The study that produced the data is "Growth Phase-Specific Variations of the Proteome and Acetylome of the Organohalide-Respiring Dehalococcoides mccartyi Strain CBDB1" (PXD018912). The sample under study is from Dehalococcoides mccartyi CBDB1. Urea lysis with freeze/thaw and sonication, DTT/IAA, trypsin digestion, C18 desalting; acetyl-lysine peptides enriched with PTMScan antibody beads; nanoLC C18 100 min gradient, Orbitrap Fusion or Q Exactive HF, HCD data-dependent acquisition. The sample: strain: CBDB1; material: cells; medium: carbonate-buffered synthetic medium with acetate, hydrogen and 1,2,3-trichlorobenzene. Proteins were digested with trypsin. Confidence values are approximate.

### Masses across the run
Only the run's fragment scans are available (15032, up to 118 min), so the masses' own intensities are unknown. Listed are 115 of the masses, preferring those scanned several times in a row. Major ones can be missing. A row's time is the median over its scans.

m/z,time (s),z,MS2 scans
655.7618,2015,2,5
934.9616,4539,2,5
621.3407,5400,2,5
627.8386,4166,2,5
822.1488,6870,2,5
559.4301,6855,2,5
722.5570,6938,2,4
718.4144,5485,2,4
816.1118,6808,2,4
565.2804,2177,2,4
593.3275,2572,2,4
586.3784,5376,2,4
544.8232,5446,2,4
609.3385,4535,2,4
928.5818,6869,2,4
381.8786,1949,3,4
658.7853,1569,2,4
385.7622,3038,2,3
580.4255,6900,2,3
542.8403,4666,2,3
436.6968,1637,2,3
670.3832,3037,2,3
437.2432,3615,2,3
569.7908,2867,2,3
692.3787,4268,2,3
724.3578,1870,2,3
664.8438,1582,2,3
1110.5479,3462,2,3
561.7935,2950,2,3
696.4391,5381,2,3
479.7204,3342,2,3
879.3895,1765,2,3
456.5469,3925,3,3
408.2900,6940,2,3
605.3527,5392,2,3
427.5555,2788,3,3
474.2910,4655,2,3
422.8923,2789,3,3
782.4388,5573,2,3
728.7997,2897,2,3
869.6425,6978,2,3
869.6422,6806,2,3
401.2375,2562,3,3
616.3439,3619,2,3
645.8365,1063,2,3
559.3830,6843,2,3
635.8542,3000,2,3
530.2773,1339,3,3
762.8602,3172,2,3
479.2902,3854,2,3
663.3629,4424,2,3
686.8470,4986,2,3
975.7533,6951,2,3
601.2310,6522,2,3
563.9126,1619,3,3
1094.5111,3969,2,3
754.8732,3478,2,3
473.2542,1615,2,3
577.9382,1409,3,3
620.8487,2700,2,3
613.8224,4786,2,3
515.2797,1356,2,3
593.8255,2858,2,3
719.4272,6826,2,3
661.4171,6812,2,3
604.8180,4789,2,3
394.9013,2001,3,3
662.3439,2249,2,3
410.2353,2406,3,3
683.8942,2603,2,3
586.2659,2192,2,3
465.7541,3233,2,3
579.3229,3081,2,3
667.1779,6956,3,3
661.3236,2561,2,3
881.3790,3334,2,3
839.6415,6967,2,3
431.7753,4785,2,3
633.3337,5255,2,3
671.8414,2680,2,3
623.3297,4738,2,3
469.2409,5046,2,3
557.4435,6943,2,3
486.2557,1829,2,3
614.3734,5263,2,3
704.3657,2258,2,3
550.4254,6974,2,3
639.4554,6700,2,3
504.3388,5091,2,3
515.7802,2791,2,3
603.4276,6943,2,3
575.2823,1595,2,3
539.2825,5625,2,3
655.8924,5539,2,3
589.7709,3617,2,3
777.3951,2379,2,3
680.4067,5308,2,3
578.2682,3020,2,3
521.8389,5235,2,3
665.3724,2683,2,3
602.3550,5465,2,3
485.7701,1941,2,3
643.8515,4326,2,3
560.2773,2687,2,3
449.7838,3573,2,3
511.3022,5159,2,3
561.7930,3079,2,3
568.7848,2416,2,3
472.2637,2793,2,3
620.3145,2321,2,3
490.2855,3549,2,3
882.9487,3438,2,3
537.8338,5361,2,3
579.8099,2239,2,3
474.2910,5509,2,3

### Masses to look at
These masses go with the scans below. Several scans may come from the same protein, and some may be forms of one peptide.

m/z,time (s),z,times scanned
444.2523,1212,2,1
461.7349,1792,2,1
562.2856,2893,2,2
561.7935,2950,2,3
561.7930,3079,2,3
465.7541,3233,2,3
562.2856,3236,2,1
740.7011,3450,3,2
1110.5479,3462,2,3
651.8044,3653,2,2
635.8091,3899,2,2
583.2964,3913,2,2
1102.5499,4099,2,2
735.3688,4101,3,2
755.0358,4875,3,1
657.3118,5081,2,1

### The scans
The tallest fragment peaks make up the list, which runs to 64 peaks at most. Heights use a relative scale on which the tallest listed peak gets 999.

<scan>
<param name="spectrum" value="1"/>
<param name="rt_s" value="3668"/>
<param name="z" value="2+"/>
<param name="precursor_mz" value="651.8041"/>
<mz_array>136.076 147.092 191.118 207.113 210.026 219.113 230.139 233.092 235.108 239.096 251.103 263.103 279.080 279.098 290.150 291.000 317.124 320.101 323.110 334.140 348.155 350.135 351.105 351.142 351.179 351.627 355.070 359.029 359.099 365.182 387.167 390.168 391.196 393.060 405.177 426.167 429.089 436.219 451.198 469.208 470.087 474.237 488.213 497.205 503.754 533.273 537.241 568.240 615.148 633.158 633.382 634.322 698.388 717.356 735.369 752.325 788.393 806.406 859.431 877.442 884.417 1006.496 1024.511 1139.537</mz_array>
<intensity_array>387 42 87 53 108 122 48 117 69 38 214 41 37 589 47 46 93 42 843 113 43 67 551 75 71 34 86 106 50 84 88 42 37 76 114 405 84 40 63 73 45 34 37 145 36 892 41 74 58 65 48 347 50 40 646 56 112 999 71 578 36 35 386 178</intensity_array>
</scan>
What each peak is: 136.076 Y immonium; 191.118 int(FA-CO); 219.113 int(FA); 235.108 int(DF-CO); 251.103 a2; 263.103 int(DF); 279.098 b2; 290.150 int(FAA); 334.140 int(DFA); 348.155 y2-NH3; 365.182 y2; 387.167 int(PAW[+31.9898]); 391.196 int(FAAT); 405.177 int(DFAA); 426.167 b3; 436.219 y3; 469.208 a4; 488.213 int(TPAW[+31.9898]); 497.205 b4; 503.754 y9-H2O++; 533.273 y4; 568.240 b5; 634.322 y5; 717.356 y6-H2O; 735.369 y6; 752.325 b7-H2O; 788.393 y7-H2O; 806.406 y7; 859.431 y8-H2O; 877.442 y8; 1006.496 y9-H2O; 1024.511 y9; 1139.537 y10
Call: YDFAATTPAW[+31.9898]K (very likely)

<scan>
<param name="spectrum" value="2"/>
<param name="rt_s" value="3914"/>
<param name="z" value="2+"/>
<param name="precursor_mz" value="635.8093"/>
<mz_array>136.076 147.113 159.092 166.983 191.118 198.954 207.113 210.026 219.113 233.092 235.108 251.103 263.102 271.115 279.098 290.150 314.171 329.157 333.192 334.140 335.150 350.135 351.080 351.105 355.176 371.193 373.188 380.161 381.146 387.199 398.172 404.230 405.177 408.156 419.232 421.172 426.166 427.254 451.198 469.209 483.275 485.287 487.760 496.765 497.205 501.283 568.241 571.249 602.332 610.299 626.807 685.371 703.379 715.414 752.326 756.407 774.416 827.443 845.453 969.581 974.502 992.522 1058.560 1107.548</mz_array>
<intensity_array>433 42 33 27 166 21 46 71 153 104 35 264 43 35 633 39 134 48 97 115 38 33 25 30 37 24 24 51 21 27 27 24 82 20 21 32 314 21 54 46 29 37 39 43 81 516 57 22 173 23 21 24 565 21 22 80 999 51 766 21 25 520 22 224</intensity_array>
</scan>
Against scan 1, the neutral mass is about 31.99 Da lighter. Shared peaks include that scan's b2, b3, b4 and b5. Moved by the same mass: scan 1's y2 to 333.192, y3 to 404.230, y4 to 501.283, y5 to 602.332, y6 to 703.379.
What each peak is: 136.076 Y immonium; 147.113 y1; 159.092 W immonium; 191.118 int(FA-CO); 219.113 int(FA); 235.108 int(DF-CO); 251.103 a2; 263.102 int(DF); 279.098 b2; 290.150 int(FAA); 333.192 y2; 334.140 int(DFA); 355.176 int(PAW); 371.193 int(ATTP); 387.199 y3-NH3; 398.172 a3; 404.230 y3; 405.177 int(DFAA); 408.156 b3-H2O; 426.166 b3; 469.209 a4; 483.275 y4-H2O; 487.760 y9-H2O++; 496.765 y9++; 497.205 b4; 501.283 y4; 568.241 b5; 602.332 y5; 626.807 precursor-H2O++; 685.371 y6-H2O; 703.379 y6; 752.326 b7-H2O; 756.407 y7-H2O; 774.416 y7; 827.443 y8-H2O; 845.453 y8; 992.522 y9; 1107.548 y10
Call: YDFAATTPAWK (near certain)

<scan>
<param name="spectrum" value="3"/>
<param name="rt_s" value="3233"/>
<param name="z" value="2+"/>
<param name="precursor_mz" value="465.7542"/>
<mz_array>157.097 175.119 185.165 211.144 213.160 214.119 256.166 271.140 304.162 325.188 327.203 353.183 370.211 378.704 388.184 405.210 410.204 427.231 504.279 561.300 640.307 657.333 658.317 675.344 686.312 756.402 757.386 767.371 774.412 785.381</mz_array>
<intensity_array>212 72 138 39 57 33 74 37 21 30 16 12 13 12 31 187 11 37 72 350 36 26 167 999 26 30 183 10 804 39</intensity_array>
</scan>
What each peak is: 157.097 b1; 175.119 y1; 214.119 int(VN); 256.166 b2; 271.140 int(VNG); 304.162 y2; 353.183 b3-NH3; 370.211 b3; 378.704 y7-H2O++; 388.184 y3-NH3; 405.210 y3; 410.204 b4-NH3; 427.231 b4; 504.279 y4; 561.300 y5; 657.333 y6-H2O; 658.317 y6-NH3; 675.344 y6; 757.386 y7-NH3; 774.412 y7
Call: [+43.0058]-IVNGVTER (likely)

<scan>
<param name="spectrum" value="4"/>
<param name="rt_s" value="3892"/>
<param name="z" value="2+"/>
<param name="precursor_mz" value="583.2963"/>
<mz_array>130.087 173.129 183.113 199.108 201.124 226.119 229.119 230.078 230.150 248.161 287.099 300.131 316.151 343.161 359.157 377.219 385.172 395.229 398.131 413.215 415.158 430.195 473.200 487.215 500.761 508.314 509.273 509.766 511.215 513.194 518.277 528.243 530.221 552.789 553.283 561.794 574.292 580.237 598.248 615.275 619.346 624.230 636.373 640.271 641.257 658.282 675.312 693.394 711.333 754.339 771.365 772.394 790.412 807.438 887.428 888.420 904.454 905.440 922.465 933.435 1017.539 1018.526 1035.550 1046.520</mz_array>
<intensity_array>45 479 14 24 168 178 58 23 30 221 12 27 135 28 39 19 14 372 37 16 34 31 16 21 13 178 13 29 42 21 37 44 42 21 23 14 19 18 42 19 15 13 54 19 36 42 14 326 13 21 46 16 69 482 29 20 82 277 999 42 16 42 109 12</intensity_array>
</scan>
What each peak is: 130.087 y1-NH3; 201.124 int(LD-CO); 226.119 b2-H2O; 229.119 int(LD); 230.078 int(DN); 230.150 y2-H2O; 248.161 y2; 287.099 int(DNG); 300.131 int(NGQ); 343.161 int(LDN); 359.157 b3; 377.219 y3-H2O; 395.229 y3; 413.215 int(NGQI); 415.158 int(DNGQ); 473.200 b4; 508.314 y4; 509.273 y9-H2O++; 509.766 y9-NH3++; 513.194 b5-NH3; 518.277 y9++; 530.221 b5; 574.292 precursor-H2O++; 619.346 y5-NH3; 636.373 y5; 640.271 b6-H2O; 641.257 b6-NH3; 658.282 b6; 693.394 y6; 754.339 b7-NH3; 771.365 b7; 790.412 y7-NH3; 807.438 y7; 904.454 y8-H2O; 905.440 y8-NH3; 922.465 y8; 1017.539 y9-H2O; 1018.526 y9-NH3; 1035.550 y9
Call: [+43.0058]-SLDNGQIFTK (very likely)

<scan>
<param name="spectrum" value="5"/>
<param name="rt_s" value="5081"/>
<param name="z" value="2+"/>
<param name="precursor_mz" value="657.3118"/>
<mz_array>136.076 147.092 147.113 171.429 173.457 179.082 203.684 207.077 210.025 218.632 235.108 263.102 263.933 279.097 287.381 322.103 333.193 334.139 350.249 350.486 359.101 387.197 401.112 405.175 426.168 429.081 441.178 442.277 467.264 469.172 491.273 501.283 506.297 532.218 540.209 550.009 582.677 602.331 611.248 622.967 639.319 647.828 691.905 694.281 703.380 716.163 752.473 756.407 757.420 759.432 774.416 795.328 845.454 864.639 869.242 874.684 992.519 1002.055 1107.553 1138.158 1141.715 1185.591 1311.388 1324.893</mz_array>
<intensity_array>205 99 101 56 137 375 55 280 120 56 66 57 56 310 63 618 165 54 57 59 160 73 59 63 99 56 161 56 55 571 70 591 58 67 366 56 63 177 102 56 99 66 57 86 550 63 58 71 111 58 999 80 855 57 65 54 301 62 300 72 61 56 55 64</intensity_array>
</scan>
Against scan 2, this peptide measures about 43.00 Da heavier. Recurring here: scan 2's y2, y4, y5, y6, y7, y8, y9 and y10. Shifted by that mass: scan 2's b2 to 322.103, b3 to 469.172, b4 to 540.209, b5 to 611.248.
What each peak is: 136.076 Y immonium; 147.113 y1; 179.082 a1; 207.077 b1; 235.108 int(DF-CO); 263.102 int(DF); 322.103 b2; 333.193 y2; 334.139 int(DFA); 405.175 int(DFAA); 441.178 a3; 469.172 b3; 501.283 y4; 540.209 b4; 602.331 y5; 611.248 b5; 694.281 b6-H2O; 703.380 y6; 756.407 y7-H2O; 774.416 y7; 795.328 b7-H2O; 845.454 y8; 992.519 y9; 1107.553 y10
Call: [+43.0058]-YDFAATTPAWK (very likely)

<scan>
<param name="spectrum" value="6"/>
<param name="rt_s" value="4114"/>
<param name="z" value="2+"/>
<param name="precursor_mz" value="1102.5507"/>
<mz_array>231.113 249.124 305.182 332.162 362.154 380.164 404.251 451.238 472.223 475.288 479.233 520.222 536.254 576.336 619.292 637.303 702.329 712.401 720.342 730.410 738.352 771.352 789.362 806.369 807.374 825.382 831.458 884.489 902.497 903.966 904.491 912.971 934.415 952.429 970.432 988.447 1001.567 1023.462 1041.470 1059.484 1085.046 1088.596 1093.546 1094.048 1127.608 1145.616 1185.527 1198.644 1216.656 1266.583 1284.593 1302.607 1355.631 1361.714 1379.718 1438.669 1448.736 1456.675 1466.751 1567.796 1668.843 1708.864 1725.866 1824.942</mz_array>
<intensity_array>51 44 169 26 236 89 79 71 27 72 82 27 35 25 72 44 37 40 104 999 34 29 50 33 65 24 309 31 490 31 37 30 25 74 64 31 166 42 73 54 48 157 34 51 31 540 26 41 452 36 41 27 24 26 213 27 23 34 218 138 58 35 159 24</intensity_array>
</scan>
What each peak is: 231.113 b2-H2O; 249.124 b2; 305.182 y3; 332.162 int(TMV); 362.154 b3-H2O; 380.164 b3; 404.251 y4; 451.238 a4; 475.288 y5; 479.233 b4; 536.254 b5; 576.336 y6; 619.292 b6-H2O; 637.303 b6; 712.401 y8-H2O; 720.342 b7-H2O; 730.410 y8; 738.352 b7; 807.374 b8-H2O; 825.382 b8; 831.458 y9; 884.489 y10-H2O; 902.497 y10; 903.966 y20-H2O++; 912.971 y20++; 970.432 b9-H2O; 988.447 b9; 1001.567 y11; 1041.470 b10-H2O; 1059.484 b10; 1088.596 y12; 1093.546 precursor-H2O++; 1094.048 precursor-H2O++ isotope; 1127.608 y13-H2O; 1145.616 y13; 1185.527 b12-H2O; 1198.644 y14-H2O; 1216.656 y14; 1284.593 b13-H2O; 1302.607 b13; 1355.631 b14-H2O; 1361.714 y15-H2O; 1379.718 y15; 1448.736 y16-H2O; 1456.675 b15-H2O; 1466.751 y16; 1567.796 y17; 1668.843 y18; 1725.866 y19; 1824.942 y20
Call: FTMVGTTSYAGSVATPGTAVGTK (near certain)

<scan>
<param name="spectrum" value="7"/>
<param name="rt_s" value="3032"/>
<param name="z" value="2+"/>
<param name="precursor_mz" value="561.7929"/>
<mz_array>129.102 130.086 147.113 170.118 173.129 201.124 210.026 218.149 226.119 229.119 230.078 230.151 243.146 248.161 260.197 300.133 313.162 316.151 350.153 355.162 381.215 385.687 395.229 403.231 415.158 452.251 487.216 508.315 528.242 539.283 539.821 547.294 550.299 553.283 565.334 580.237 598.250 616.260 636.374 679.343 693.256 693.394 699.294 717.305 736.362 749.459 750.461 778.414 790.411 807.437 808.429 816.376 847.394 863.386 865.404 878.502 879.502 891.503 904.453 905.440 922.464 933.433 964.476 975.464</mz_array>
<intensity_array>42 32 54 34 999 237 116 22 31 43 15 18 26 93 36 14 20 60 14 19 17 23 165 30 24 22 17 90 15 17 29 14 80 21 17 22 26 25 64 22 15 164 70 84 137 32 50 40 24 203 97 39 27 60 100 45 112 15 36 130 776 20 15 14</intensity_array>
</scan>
Against scan 4, the neutral mass is about 43.01 Da lighter. The peaks in common include scan 4's y2, y3, y4, y5, y6, y7 and y8. Shifted by that mass: scan 4's b3 to 316.151, b5 to 487.216.
What each peak is: 129.102 y1-H2O; 130.086 y1-NH3; 147.113 y1; 173.129 a2; 201.124 b2; 229.119 int(LD); 230.078 int(DN); 230.151 y2-H2O; 248.161 y2; 300.133 int(NGQ); 316.151 b3; 395.229 y3; 415.158 int(DNGQ); 487.216 b5; 508.315 y4; 553.283 precursor-NH3++; 598.250 b6-NH3; 636.374 y5; 693.394 y6; 790.411 y7-NH3; 807.437 y7; 904.453 y8-H2O; 905.440 y8-NH3; 922.464 y8
Call: SLDNGQIFTK (near certain)

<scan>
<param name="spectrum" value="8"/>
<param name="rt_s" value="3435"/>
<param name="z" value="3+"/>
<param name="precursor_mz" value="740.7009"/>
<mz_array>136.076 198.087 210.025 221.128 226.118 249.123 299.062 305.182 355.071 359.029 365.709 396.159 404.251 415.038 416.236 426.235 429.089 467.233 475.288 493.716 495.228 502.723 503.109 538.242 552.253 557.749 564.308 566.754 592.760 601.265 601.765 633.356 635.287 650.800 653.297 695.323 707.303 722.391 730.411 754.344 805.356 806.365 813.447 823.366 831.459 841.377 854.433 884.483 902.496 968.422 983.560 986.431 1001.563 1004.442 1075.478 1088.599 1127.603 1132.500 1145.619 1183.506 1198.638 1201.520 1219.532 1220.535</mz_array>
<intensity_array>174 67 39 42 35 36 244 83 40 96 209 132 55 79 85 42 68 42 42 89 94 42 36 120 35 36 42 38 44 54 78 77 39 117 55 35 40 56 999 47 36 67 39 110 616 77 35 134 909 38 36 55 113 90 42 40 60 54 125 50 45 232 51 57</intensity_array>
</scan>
Relative to scan 6, this peptide measures about 15.99 Da heavier. Recurring here: scan 6's y4, y5, y8, y9, y10, y11, y12 and y13. Shifted by that mass: that scan's b3 to 396.159, b4 to 495.228, b5 to 552.253, b6 to 653.297, b7 to 754.344.
What each peak is: 136.076 Y immonium; 221.128 a2; 249.123 b2; 305.182 y3; 365.709 y8++; 396.159 b3; 404.251 y4; 416.236 y9++; 426.235 int(PGTAV); 467.233 a4; 475.288 y5; 495.228 b4; 552.253 b5; 564.308 y13-H2O++; 633.356 y7; 635.287 b6-H2O; 653.297 b6; 730.411 y8; 754.344 b7; 813.447 y9-H2O; 823.366 b8-H2O; 831.459 y9; 841.377 b8; 854.433 y19-H2O++; 884.483 y10-H2O; 902.496 y10; 983.560 y11-H2O; 986.431 b9-H2O; 1001.563 y11; 1004.442 b9; 1075.478 b10; 1088.599 y12; 1127.603 y13-H2O; 1132.500 b11; 1145.619 y13; 1198.638 y14-H2O; 1201.520 b12-H2O; 1219.532 b12; 1220.535 b12 isotope
Call: FTM[+15.9949]VGTTSYAGSVATPGTAVGTK (near certain)

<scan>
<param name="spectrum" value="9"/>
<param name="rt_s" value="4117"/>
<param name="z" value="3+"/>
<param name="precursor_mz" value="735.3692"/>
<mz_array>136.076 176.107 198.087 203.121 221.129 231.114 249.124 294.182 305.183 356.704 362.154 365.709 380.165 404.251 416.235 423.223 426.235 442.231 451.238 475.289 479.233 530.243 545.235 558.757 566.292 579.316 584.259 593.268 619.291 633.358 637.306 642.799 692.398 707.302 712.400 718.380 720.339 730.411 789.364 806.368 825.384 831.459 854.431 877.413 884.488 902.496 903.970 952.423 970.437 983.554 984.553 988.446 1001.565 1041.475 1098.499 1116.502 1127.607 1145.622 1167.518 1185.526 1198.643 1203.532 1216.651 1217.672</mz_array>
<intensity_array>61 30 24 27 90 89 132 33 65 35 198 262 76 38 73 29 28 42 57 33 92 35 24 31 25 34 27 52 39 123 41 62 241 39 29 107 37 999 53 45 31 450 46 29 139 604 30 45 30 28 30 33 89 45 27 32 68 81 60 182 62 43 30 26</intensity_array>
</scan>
The same neutral mass as scan 6, at another charge and at about the same time. Recurring here: that scan's y4, y5, y8, y9, y10, y11, y13 and y14.
What each peak is: 136.076 Y immonium; 221.129 a2; 231.114 b2-H2O; 249.124 b2; 305.183 y3; 356.704 y8-H2O++; 362.154 b3-H2O; 365.709 y8++; 380.165 b3; 404.251 y4; 416.235 y9++; 426.235 int(PGTAV); 451.238 a4; 475.289 y5; 479.233 b4; 619.291 b6-H2O; 633.358 y7; 637.306 b6; 712.400 y8-H2O; 720.339 b7-H2O; 730.411 y8; 825.384 b8; 831.459 y9; 854.431 y19-H2O++; 884.488 y10-H2O; 902.496 y10; 903.970 y20-H2O++; 970.437 b9-H2O; 983.554 y11-H2O; 984.553 y11-H2O isotope; 988.446 b9; 1001.565 y11; 1041.475 b10-H2O; 1098.499 b11-H2O; 1116.502 b11; 1127.607 y13-H2O; 1145.622 y13; 1185.526 b12-H2O; 1198.643 y14-H2O; 1203.532 b12; 1216.651 y14
Call: FTMVGTTSYAGSVATPGTAVGTK (near certain)

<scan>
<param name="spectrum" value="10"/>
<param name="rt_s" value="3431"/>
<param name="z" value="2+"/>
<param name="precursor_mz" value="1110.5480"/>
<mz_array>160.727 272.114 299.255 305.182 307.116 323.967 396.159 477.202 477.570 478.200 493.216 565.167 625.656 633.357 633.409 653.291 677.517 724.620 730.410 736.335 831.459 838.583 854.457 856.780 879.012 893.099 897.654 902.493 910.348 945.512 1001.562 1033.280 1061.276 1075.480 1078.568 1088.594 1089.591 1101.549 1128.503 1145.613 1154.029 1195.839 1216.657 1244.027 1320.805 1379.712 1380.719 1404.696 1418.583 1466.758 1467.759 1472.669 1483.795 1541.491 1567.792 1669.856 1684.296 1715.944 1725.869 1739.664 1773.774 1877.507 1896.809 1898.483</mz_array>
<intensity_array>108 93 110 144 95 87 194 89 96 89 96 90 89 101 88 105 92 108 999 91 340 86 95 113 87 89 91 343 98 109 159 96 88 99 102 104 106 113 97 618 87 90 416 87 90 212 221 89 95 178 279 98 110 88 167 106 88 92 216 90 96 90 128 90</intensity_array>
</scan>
Same neutral mass as scan 8, in a different charge state and at about the same time. Recurring here: scan 8's y3, y7, y8, y9, y10, y11, y12 and y13.
What each peak is: 305.182 y3; 396.159 b3; 633.357 y7; 653.291 b6; 730.410 y8; 736.335 b7-H2O; 831.459 y9; 902.493 y10; 1001.562 y11; 1075.480 b10; 1088.594 y12; 1089.591 y12 isotope; 1101.549 precursor-H2O++; 1145.613 y13; 1216.657 y14; 1379.712 y15; 1380.719 y15 isotope; 1466.758 y16; 1467.759 y16 isotope; 1472.669 b15-H2O; 1567.792 y17; 1725.869 y19
Call: FTM[+15.9949]VGTTSYAGSVATPGTAVGTK (near certain)

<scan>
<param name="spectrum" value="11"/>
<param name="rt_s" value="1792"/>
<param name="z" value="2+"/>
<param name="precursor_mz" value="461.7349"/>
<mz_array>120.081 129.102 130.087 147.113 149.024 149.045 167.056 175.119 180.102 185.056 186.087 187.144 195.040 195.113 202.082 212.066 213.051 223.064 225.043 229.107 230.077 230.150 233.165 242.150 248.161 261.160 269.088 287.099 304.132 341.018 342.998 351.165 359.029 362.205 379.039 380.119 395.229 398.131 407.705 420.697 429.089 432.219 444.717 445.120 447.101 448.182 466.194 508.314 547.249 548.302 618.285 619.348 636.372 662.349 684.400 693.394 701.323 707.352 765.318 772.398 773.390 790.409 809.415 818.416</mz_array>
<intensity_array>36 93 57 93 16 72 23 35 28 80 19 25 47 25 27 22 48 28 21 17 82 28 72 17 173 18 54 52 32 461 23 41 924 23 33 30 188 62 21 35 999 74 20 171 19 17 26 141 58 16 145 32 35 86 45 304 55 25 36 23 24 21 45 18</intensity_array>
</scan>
Against scan 7, the neutral mass is about 200.12 Da lighter. The peaks in common include that scan's y1, y2, y3, y4, y5 and y6. Shifted by that mass: scan 7's b5 to 287.099 (b3 here).
What each peak is: 120.081 F immonium; 129.102 y1-H2O; 130.087 y1-NH3; 147.113 y1; 202.082 a2; 212.066 b2-H2O; 213.051 b2-NH3; 230.077 b2; 230.150 y2-H2O; 248.161 y2; 269.088 b3-H2O; 287.099 b3; 362.205 int(IFT); 395.229 y3; 398.131 b4-NH3; 508.314 y4; 619.348 y5-NH3; 636.372 y5; 693.394 y6; 790.409 y7-NH3
Call: DNGQIFTK (near certain)

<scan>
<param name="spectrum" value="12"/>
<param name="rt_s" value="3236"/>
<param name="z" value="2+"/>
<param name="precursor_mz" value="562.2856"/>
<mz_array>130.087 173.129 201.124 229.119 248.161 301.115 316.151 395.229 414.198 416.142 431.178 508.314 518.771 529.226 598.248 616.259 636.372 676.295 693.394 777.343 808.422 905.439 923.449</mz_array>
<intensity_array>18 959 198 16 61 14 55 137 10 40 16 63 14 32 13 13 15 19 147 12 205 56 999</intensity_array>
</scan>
Compared with scan 7, the neutral mass is about 0.99 Da heavier. The peaks in common include that scan's b2, b3, y2, y3, y4, y5 and y6. Shifted by that mass: that scan's y7 to 808.422, y8 to 923.449.
What each peak is: 130.087 y1-NH3; 173.129 a2; 201.124 b2; 229.119 int(LD); 248.161 y2; 301.115 int(N[+0.9840]GQ); 316.151 b3; 395.229 y3; 414.198 int(N[+0.9840]GQI); 416.142 int(DN[+0.9840]GQ); 431.178 b4; 508.314 y4; 518.771 y9++; 598.248 b6-H2O; 616.259 b6; 636.372 y5; 693.394 y6; 808.422 y7; 905.439 y8-H2O; 923.449 y8
Call: SLDN[+0.9840]GQIFTK (near certain)

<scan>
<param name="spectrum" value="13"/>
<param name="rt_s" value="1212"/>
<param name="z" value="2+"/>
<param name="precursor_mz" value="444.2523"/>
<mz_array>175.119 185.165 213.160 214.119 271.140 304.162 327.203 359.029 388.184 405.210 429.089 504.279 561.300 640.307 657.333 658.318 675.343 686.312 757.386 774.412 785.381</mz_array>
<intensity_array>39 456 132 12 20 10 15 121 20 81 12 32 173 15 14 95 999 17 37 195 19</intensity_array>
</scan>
What each peak is: 175.119 y1; 185.165 a2; 213.160 b2; 214.119 int(VN); 271.140 int(VNG); 304.162 y2; 327.203 b3; 388.184 y3-NH3; 405.210 y3; 504.279 y4; 561.300 y5; 657.333 y6-H2O; 658.318 y6-NH3; 675.343 y6; 757.386 y7-NH3; 774.412 y7
Call: IVNGVTER (near certain)

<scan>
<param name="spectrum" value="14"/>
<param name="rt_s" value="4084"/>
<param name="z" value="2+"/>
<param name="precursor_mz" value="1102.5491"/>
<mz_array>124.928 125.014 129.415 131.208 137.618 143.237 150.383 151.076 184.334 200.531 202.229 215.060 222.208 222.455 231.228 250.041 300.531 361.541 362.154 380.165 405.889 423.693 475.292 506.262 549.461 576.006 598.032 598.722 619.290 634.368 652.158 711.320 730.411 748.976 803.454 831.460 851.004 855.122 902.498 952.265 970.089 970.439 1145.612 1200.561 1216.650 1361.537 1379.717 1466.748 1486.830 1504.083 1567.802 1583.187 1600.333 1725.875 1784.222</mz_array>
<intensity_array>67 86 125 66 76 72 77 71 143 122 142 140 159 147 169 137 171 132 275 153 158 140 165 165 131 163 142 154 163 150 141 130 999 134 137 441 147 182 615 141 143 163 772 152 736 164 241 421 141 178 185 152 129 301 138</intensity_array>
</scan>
Same neutral mass as scan 9, at another charge. The peaks in common include scan 9's b3, y5, y8, y9, y10, y13 and y14.
What each peak is: 362.154 b3-H2O; 380.165 b3; 475.292 y5; 619.290 b6-H2O; 730.411 y8; 831.460 y9; 902.498 y10; 970.439 b9-H2O; 1145.612 y13; 1216.650 y14; 1379.717 y15; 1466.748 y16; 1567.802 y17; 1725.875 y19
Call: FTMVGTTSYAGSVATPGTAVGTK (near certain)

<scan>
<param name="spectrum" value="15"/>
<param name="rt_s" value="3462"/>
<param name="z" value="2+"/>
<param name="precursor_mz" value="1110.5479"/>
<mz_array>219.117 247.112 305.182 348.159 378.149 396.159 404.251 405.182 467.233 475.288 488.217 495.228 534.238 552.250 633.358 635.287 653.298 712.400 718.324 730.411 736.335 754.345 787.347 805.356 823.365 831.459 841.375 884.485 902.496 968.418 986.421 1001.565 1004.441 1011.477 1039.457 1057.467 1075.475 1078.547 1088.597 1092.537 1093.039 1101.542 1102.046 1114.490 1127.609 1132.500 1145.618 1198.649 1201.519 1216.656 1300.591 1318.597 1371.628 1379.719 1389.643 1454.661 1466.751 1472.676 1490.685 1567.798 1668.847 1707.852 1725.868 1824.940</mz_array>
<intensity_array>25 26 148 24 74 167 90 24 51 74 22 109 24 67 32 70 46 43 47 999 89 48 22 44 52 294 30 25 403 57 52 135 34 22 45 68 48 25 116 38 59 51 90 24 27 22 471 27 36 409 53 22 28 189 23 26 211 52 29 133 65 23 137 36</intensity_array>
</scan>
The same precursor as scan 10. Recurring here: scan 10's y11, y12, y13, y14, y15, y16, y17 and y19.
What each peak is: 219.117 int(M[+15.9949]V-CO); 247.112 int(M[+15.9949]V); 305.182 y3; 348.159 int(TM[+15.9949]V); 378.149 b3-H2O; 396.159 b3; 404.251 y4; 405.182 int(TM[+15.9949]VG); 467.233 a4; 475.288 y5; 495.228 b4; 534.238 b5-H2O; 552.250 b5; 633.358 y7; 635.287 b6-H2O; 653.298 b6; 712.400 y8-H2O; 730.411 y8; 736.335 b7-H2O; 754.345 b7; 823.365 b8-H2O; 831.459 y9; 841.375 b8; 884.485 y10-H2O; 902.496 y10; 986.421 b9-H2O; 1001.565 y11; 1004.441 b9; 1011.477 b10-CH4SO; 1057.467 b10-H2O; 1075.475 b10; 1078.547 precursor-CH4SO++; 1088.597 y12; 1101.542 precursor-H2O++; 1102.046 precursor-H2O++ isotope; 1114.490 b11-H2O; 1127.609 y13-H2O; 1132.500 b11; 1145.618 y13; 1198.649 y14-H2O; 1201.519 b12-H2O; 1216.656 y14; 1300.591 b13-H2O; 1318.597 b13; 1371.628 b14-H2O; 1379.719 y15; 1389.643 b14; 1466.751 y16; 1472.676 b15-H2O; 1490.685 b15; 1567.798 y17; 1668.847 y18; 1707.852 y19-H2O; 1725.868 y19; 1824.940 y20
Call: FTM[+15.9949]VGTTSYAGSVATPGTAVGTK (near certain)

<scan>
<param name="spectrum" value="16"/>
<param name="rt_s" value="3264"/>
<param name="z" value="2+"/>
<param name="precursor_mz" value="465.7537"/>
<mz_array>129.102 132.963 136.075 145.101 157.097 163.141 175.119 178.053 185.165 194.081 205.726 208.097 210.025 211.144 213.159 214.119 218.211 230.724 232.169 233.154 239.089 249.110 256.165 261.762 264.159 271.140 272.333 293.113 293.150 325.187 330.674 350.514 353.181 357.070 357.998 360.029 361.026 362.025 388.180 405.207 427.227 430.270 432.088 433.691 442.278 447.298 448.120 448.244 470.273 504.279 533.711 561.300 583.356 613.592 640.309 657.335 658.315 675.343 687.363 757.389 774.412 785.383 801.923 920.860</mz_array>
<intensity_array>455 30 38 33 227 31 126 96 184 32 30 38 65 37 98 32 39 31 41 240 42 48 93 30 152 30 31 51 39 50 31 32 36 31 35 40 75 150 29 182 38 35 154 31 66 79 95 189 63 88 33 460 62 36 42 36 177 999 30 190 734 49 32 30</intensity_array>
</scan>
Compared with scan 13, the neutral mass is about 43.00 Da heavier. The peaks in common include scan 13's y1, y3, y4, y5, y6 and y7. Shifted by that mass: that scan's b2 to 256.165.
What each peak is: 129.102 a1; 157.097 b1; 175.119 y1; 214.119 int(VN); 256.165 b2; 271.140 int(VNG); 353.181 b3-NH3; 388.180 y3-NH3; 405.207 y3; 427.227 b4; 504.279 y4; 561.300 y5; 657.335 y6-H2O; 658.315 y6-NH3; 675.343 y6; 757.389 y7-NH3; 774.412 y7
Call: [+43.0058]-IVNGVTER (very likely)

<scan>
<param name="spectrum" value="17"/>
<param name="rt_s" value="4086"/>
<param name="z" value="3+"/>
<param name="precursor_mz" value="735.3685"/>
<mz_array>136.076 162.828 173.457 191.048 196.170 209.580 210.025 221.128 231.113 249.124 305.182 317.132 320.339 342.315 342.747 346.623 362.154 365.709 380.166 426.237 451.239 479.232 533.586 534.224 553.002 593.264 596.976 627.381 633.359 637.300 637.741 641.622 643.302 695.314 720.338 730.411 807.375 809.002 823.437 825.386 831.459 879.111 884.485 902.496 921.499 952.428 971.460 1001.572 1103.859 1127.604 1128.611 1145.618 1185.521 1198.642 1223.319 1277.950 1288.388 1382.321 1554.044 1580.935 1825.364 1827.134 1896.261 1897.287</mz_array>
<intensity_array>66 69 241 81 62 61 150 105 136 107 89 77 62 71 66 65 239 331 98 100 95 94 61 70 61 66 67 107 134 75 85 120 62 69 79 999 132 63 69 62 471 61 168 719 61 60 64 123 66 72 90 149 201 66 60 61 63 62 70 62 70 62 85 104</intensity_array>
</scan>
The same neutral mass as scan 14, in a different charge state and at about the same time. The peaks in common include scan 14's b3, y8, y9, y10 and y13.
What each peak is: 136.076 Y immonium; 221.128 a2; 231.113 b2-H2O; 249.124 b2; 305.182 y3; 362.154 b3-H2O; 365.709 y8++; 380.166 b3; 426.237 int(PGTAV); 451.239 a4; 479.232 b4; 633.359 y7; 637.300 b6; 720.338 b7-H2O; 730.411 y8; 807.375 b8-H2O; 825.386 b8; 831.459 y9; 884.485 y10-H2O; 902.496 y10; 1001.572 y11; 1127.604 y13-H2O; 1128.611 y13-H2O isotope; 1145.618 y13; 1185.521 b12-H2O; 1198.642 y14-H2O
Call: FTMVGTTSYAGSVATPGTAVGTK (near certain)

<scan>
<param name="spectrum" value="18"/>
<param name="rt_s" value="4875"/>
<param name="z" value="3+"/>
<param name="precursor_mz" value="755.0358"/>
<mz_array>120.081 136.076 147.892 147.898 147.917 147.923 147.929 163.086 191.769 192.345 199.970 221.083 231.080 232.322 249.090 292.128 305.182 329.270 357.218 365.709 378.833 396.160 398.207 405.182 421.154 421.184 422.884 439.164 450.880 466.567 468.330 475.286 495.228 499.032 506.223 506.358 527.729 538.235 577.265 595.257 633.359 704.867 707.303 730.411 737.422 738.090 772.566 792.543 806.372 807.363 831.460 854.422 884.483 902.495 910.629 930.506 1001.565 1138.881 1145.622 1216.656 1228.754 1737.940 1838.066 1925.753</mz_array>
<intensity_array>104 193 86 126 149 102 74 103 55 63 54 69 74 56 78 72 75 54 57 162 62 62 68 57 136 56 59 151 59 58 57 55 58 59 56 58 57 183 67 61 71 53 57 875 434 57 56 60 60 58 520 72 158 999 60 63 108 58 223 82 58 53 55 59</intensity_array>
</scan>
Compared with scan 10, this peptide measures about 43.00 Da heavier. Shared peaks include that scan's y3, y7, y8, y9, y10, y11, y13 and y14. Moved by the same mass: scan 10's b3 to 439.164.
What each peak is: 120.081 F immonium; 136.076 Y immonium; 163.086 a1; 231.080 int(TM[+15.9949]-H2O); 249.090 int(TM[+15.9949]); 292.128 b2; 305.182 y3; 365.709 y8++; 405.182 int(TM[+15.9949]VG); 421.154 b3-H2O; 439.164 b3; 475.286 y5; 538.235 b4; 595.257 b5; 633.359 y7; 730.411 y8; 831.460 y9; 884.483 y10-H2O; 902.495 y10; 1001.565 y11; 1145.622 y13; 1216.656 y14
Call: [+43.0058]-FTM[+15.9949]VGTTSYAGSVATPGTAVGTK (very likely)

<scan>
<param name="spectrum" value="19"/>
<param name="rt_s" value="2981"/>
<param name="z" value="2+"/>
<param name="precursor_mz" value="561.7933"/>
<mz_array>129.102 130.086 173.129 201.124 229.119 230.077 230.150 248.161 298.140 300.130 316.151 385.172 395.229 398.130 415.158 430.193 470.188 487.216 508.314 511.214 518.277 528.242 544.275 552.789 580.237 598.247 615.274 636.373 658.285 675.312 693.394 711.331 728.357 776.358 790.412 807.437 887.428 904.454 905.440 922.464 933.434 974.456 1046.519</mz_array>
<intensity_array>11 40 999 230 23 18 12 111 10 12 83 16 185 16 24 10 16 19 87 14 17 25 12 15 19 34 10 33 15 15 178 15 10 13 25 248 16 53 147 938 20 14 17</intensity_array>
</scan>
The same precursor as scan 7. Shared peaks include that scan's b5, y2, y3, y4, y5, y6, y7 and y8.
What each peak is: 129.102 y1-H2O; 130.086 y1-NH3; 173.129 a2; 201.124 b2; 229.119 int(LD); 230.077 int(DN); 230.150 y2-H2O; 248.161 y2; 298.140 b3-H2O; 300.130 int(NGQ); 316.151 b3; 395.229 y3; 415.158 int(DNGQ); 430.193 b4; 470.188 b5-NH3; 487.216 b5; 508.314 y4; 518.277 y9++; 552.789 precursor-H2O++; 598.247 b6-NH3; 615.274 b6; 636.373 y5; 693.394 y6; 711.331 b7-NH3; 728.357 b7; 790.412 y7-NH3; 807.437 y7; 904.454 y8-H2O; 905.440 y8-NH3; 922.464 y8
Call: SLDNGQIFTK (near certain)

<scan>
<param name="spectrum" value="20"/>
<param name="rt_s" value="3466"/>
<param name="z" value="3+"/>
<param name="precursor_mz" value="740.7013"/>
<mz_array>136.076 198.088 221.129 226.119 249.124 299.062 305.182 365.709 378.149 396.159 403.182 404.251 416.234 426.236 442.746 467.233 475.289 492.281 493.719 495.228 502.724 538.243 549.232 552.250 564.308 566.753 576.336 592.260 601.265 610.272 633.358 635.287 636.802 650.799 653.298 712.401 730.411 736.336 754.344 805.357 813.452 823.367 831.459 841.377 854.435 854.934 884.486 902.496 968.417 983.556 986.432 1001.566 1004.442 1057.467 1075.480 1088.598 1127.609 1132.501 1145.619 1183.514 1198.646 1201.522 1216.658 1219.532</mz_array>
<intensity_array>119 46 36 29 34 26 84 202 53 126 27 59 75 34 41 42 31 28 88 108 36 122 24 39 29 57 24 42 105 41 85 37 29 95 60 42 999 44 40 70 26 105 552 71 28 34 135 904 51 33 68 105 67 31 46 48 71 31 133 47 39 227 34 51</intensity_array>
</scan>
The same neutral mass as scan 10, at another charge. Recurring here: that scan's y7, y8, y9, y10, y11, y12, y13 and y14.
What each peak is: 136.076 Y immonium; 221.129 a2; 249.124 b2; 305.182 y3; 365.709 y8++; 378.149 b3-H2O; 396.159 b3; 404.251 y4; 416.234 y9++; 426.236 int(PGTAV); 442.746 y10-H2O++; 467.233 a4; 475.289 y5; 492.281 y11-H2O++; 495.228 b4; 552.250 b5; 564.308 y13-H2O++; 576.336 y6; 633.358 y7; 635.287 b6-H2O; 653.298 b6; 712.401 y8-H2O; 730.411 y8; 736.336 b7-H2O; 754.344 b7; 813.452 y9-H2O; 823.367 b8-H2O; 831.459 y9; 841.377 b8; 854.435 y19-H2O++; 854.934 y19-H2O++ isotope; 884.486 y10-H2O; 902.496 y10; 983.556 y11-H2O; 986.432 b9-H2O; 1001.566 y11; 1004.442 b9; 1057.467 b10-H2O; 1075.480 b10; 1088.598 y12; 1127.609 y13-H2O; 1132.501 b11; 1145.619 y13; 1198.646 y14-H2O; 1201.522 b12-H2O; 1216.658 y14; 1219.532 b12
Call: FTM[+15.9949]VGTTSYAGSVATPGTAVGTK (near certain)

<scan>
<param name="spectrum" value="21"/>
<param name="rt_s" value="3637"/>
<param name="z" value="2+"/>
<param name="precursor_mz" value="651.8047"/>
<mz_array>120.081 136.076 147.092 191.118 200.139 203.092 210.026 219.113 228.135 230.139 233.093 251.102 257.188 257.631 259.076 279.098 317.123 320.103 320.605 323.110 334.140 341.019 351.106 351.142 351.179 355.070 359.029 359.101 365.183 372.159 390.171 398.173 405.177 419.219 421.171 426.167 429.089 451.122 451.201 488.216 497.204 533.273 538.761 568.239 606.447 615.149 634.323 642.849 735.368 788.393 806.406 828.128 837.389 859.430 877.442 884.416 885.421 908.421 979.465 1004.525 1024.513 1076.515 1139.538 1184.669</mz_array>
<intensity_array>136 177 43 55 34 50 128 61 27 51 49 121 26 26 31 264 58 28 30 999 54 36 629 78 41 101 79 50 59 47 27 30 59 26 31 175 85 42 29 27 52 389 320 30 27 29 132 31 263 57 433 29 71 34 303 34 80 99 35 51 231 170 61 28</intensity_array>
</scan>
Same precursor as scan 1. Recurring here: that scan's y2, y4, y5, y6, y7, y8, y9 and y10.
What each peak is: 120.081 F immonium; 136.076 Y immonium; 191.118 int(FA-CO); 219.113 int(FA); 251.102 a2; 279.098 b2; 334.140 int(DFA); 365.183 y2; 398.173 a3; 405.177 int(DFAA); 426.167 b3; 488.216 int(TPAW[+31.9898]); 497.204 b4; 533.273 y4; 568.239 b5; 634.323 y5; 735.368 y6; 788.393 y7-H2O; 806.406 y7; 859.430 y8-H2O; 877.442 y8; 1024.513 y9; 1139.538 y10
Call: YDFAATTPAW[+31.9898]K (very likely)

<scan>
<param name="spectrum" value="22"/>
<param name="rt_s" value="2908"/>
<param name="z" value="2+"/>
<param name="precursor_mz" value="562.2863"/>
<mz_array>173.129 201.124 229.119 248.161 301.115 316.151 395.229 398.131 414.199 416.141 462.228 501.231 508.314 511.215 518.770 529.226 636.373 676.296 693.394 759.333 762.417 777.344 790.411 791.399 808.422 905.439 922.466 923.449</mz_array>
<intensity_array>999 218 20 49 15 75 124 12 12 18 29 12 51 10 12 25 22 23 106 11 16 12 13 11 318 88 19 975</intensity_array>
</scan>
Same precursor as scan 12, but 5 min earlier. Shared peaks include scan 12's y2, y3, y4, y5, y6, y7, y8 and y9++.
What each peak is: 173.129 a2; 201.124 b2; 229.119 int(LD); 248.161 y2; 301.115 int(N[+0.9840]GQ); 316.151 b3; 395.229 y3; 414.199 int(N[+0.9840]GQI); 416.141 int(DN[+0.9840]GQ); 462.228 y8++; 508.314 y4; 518.770 y9++; 636.373 y5; 693.394 y6; 790.411 y7-H2O; 791.399 y7-NH3; 808.422 y7; 905.439 y8-H2O; 923.449 y8
Call: SLDN[+0.9840]GQIFTK (near certain)

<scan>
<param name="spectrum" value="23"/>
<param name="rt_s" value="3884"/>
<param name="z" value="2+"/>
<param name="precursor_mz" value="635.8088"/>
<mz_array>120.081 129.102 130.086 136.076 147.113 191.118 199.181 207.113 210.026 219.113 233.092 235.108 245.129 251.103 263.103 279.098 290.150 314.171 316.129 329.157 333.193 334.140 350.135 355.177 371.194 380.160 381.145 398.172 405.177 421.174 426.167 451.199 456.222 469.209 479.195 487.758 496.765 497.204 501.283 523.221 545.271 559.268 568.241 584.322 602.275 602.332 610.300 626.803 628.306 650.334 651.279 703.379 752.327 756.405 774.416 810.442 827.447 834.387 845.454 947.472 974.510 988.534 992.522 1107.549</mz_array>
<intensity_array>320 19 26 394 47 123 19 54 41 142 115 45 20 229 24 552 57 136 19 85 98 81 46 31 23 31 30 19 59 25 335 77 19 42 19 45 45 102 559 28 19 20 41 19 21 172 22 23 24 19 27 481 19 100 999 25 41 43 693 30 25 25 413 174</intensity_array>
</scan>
The same precursor as scan 2. Shared peaks include scan 2's y4, y5, y6, y7, y8, y9, y9++ and y10.
What each peak is: 120.081 F immonium; 129.102 y1-H2O; 130.086 y1-NH3; 136.076 Y immonium; 147.113 y1; 191.118 int(FA-CO); 219.113 int(FA); 235.108 int(DF-CO); 251.103 a2; 263.103 int(DF); 279.098 b2; 290.150 int(FAA); 333.193 y2; 334.140 int(DFA); 355.177 int(PAW); 371.194 int(ATTP); 398.172 a3; 405.177 int(DFAA); 426.167 b3; 456.222 int(TPAW); 469.209 a4; 479.195 b4-H2O; 487.758 y9-H2O++; 496.765 y9++; 497.204 b4; 501.283 y4; 545.271 y10-H2O++; 568.241 b5; 584.322 y5-H2O; 602.332 y5; 626.803 precursor-H2O++; 651.279 b6-H2O; 703.379 y6; 752.327 b7-H2O; 756.405 y7-H2O; 774.416 y7; 827.447 y8-H2O; 845.454 y8; 974.510 y9-H2O; 992.522 y9; 1107.549 y10
Call: YDFAATTPAWK (near certain)

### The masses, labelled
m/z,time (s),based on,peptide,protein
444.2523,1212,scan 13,IVNGVTER,Conserved domain protein (A0A916NZY3)
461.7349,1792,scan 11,DNGQIFTK,Conserved domain protein (A0A916NZY3)
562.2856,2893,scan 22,SLDN[+0.9840]GQIFTK,Conserved domain protein (A0A916NZY3)
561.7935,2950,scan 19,SLDNGQIFTK,Conserved domain protein (A0A916NZY3)
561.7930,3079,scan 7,SLDNGQIFTK,Conserved domain protein (A0A916NZY3)
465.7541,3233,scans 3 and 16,[+43.0058]-IVNGVTER,Conserved domain protein (A0A916NZY3)
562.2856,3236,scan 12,SLDN[+0.9840]GQIFTK,Conserved domain protein (A0A916NZY3)
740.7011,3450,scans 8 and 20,FTM[+15.9949]VGTTSYAGSVATPGTAVGTK,Conserved domain protein (A0A916NZY3)
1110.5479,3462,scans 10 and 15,FTM[+15.9949]VGTTSYAGSVATPGTAVGTK,Conserved domain protein (A0A916NZY3)
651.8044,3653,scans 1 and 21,YDFAATTPAW[+31.9898]K,Conserved domain protein (A0A916NZY3)
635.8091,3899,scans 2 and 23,YDFAATTPAWK,Conserved domain protein (A0A916NZY3)
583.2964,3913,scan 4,[+43.0058]-SLDNGQIFTK,Conserved domain protein (A0A916NZY3)
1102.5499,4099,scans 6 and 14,FTMVGTTSYAGSVATPGTAVGTK,Conserved domain protein (A0A916NZY3)
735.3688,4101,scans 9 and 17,FTMVGTTSYAGSVATPGTAVGTK,Conserved domain protein (A0A916NZY3)
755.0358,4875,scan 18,[+43.0058]-FTM[+15.9949]VGTTSYAGSVATPGTAVGTK,Conserved domain protein (A0A916NZY3)
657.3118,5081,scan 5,[+43.0058]-YDFAATTPAWK,Conserved domain protein (A0A916NZY3)

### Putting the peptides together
- Scans 1, 2, 4, 5, 6, 7, 8, 9, 10, 11, 12, 13, 14, 15, 16, 17, 18, 19, 20, 21, 22 and 23: 5 peptides of Conserved domain protein (cbdbA1368, A0A916NZY3). These scans cover residues 479-486, 524-533, 654-664 and 715-737 of its 1015 residues. Scan 3 may belong here too.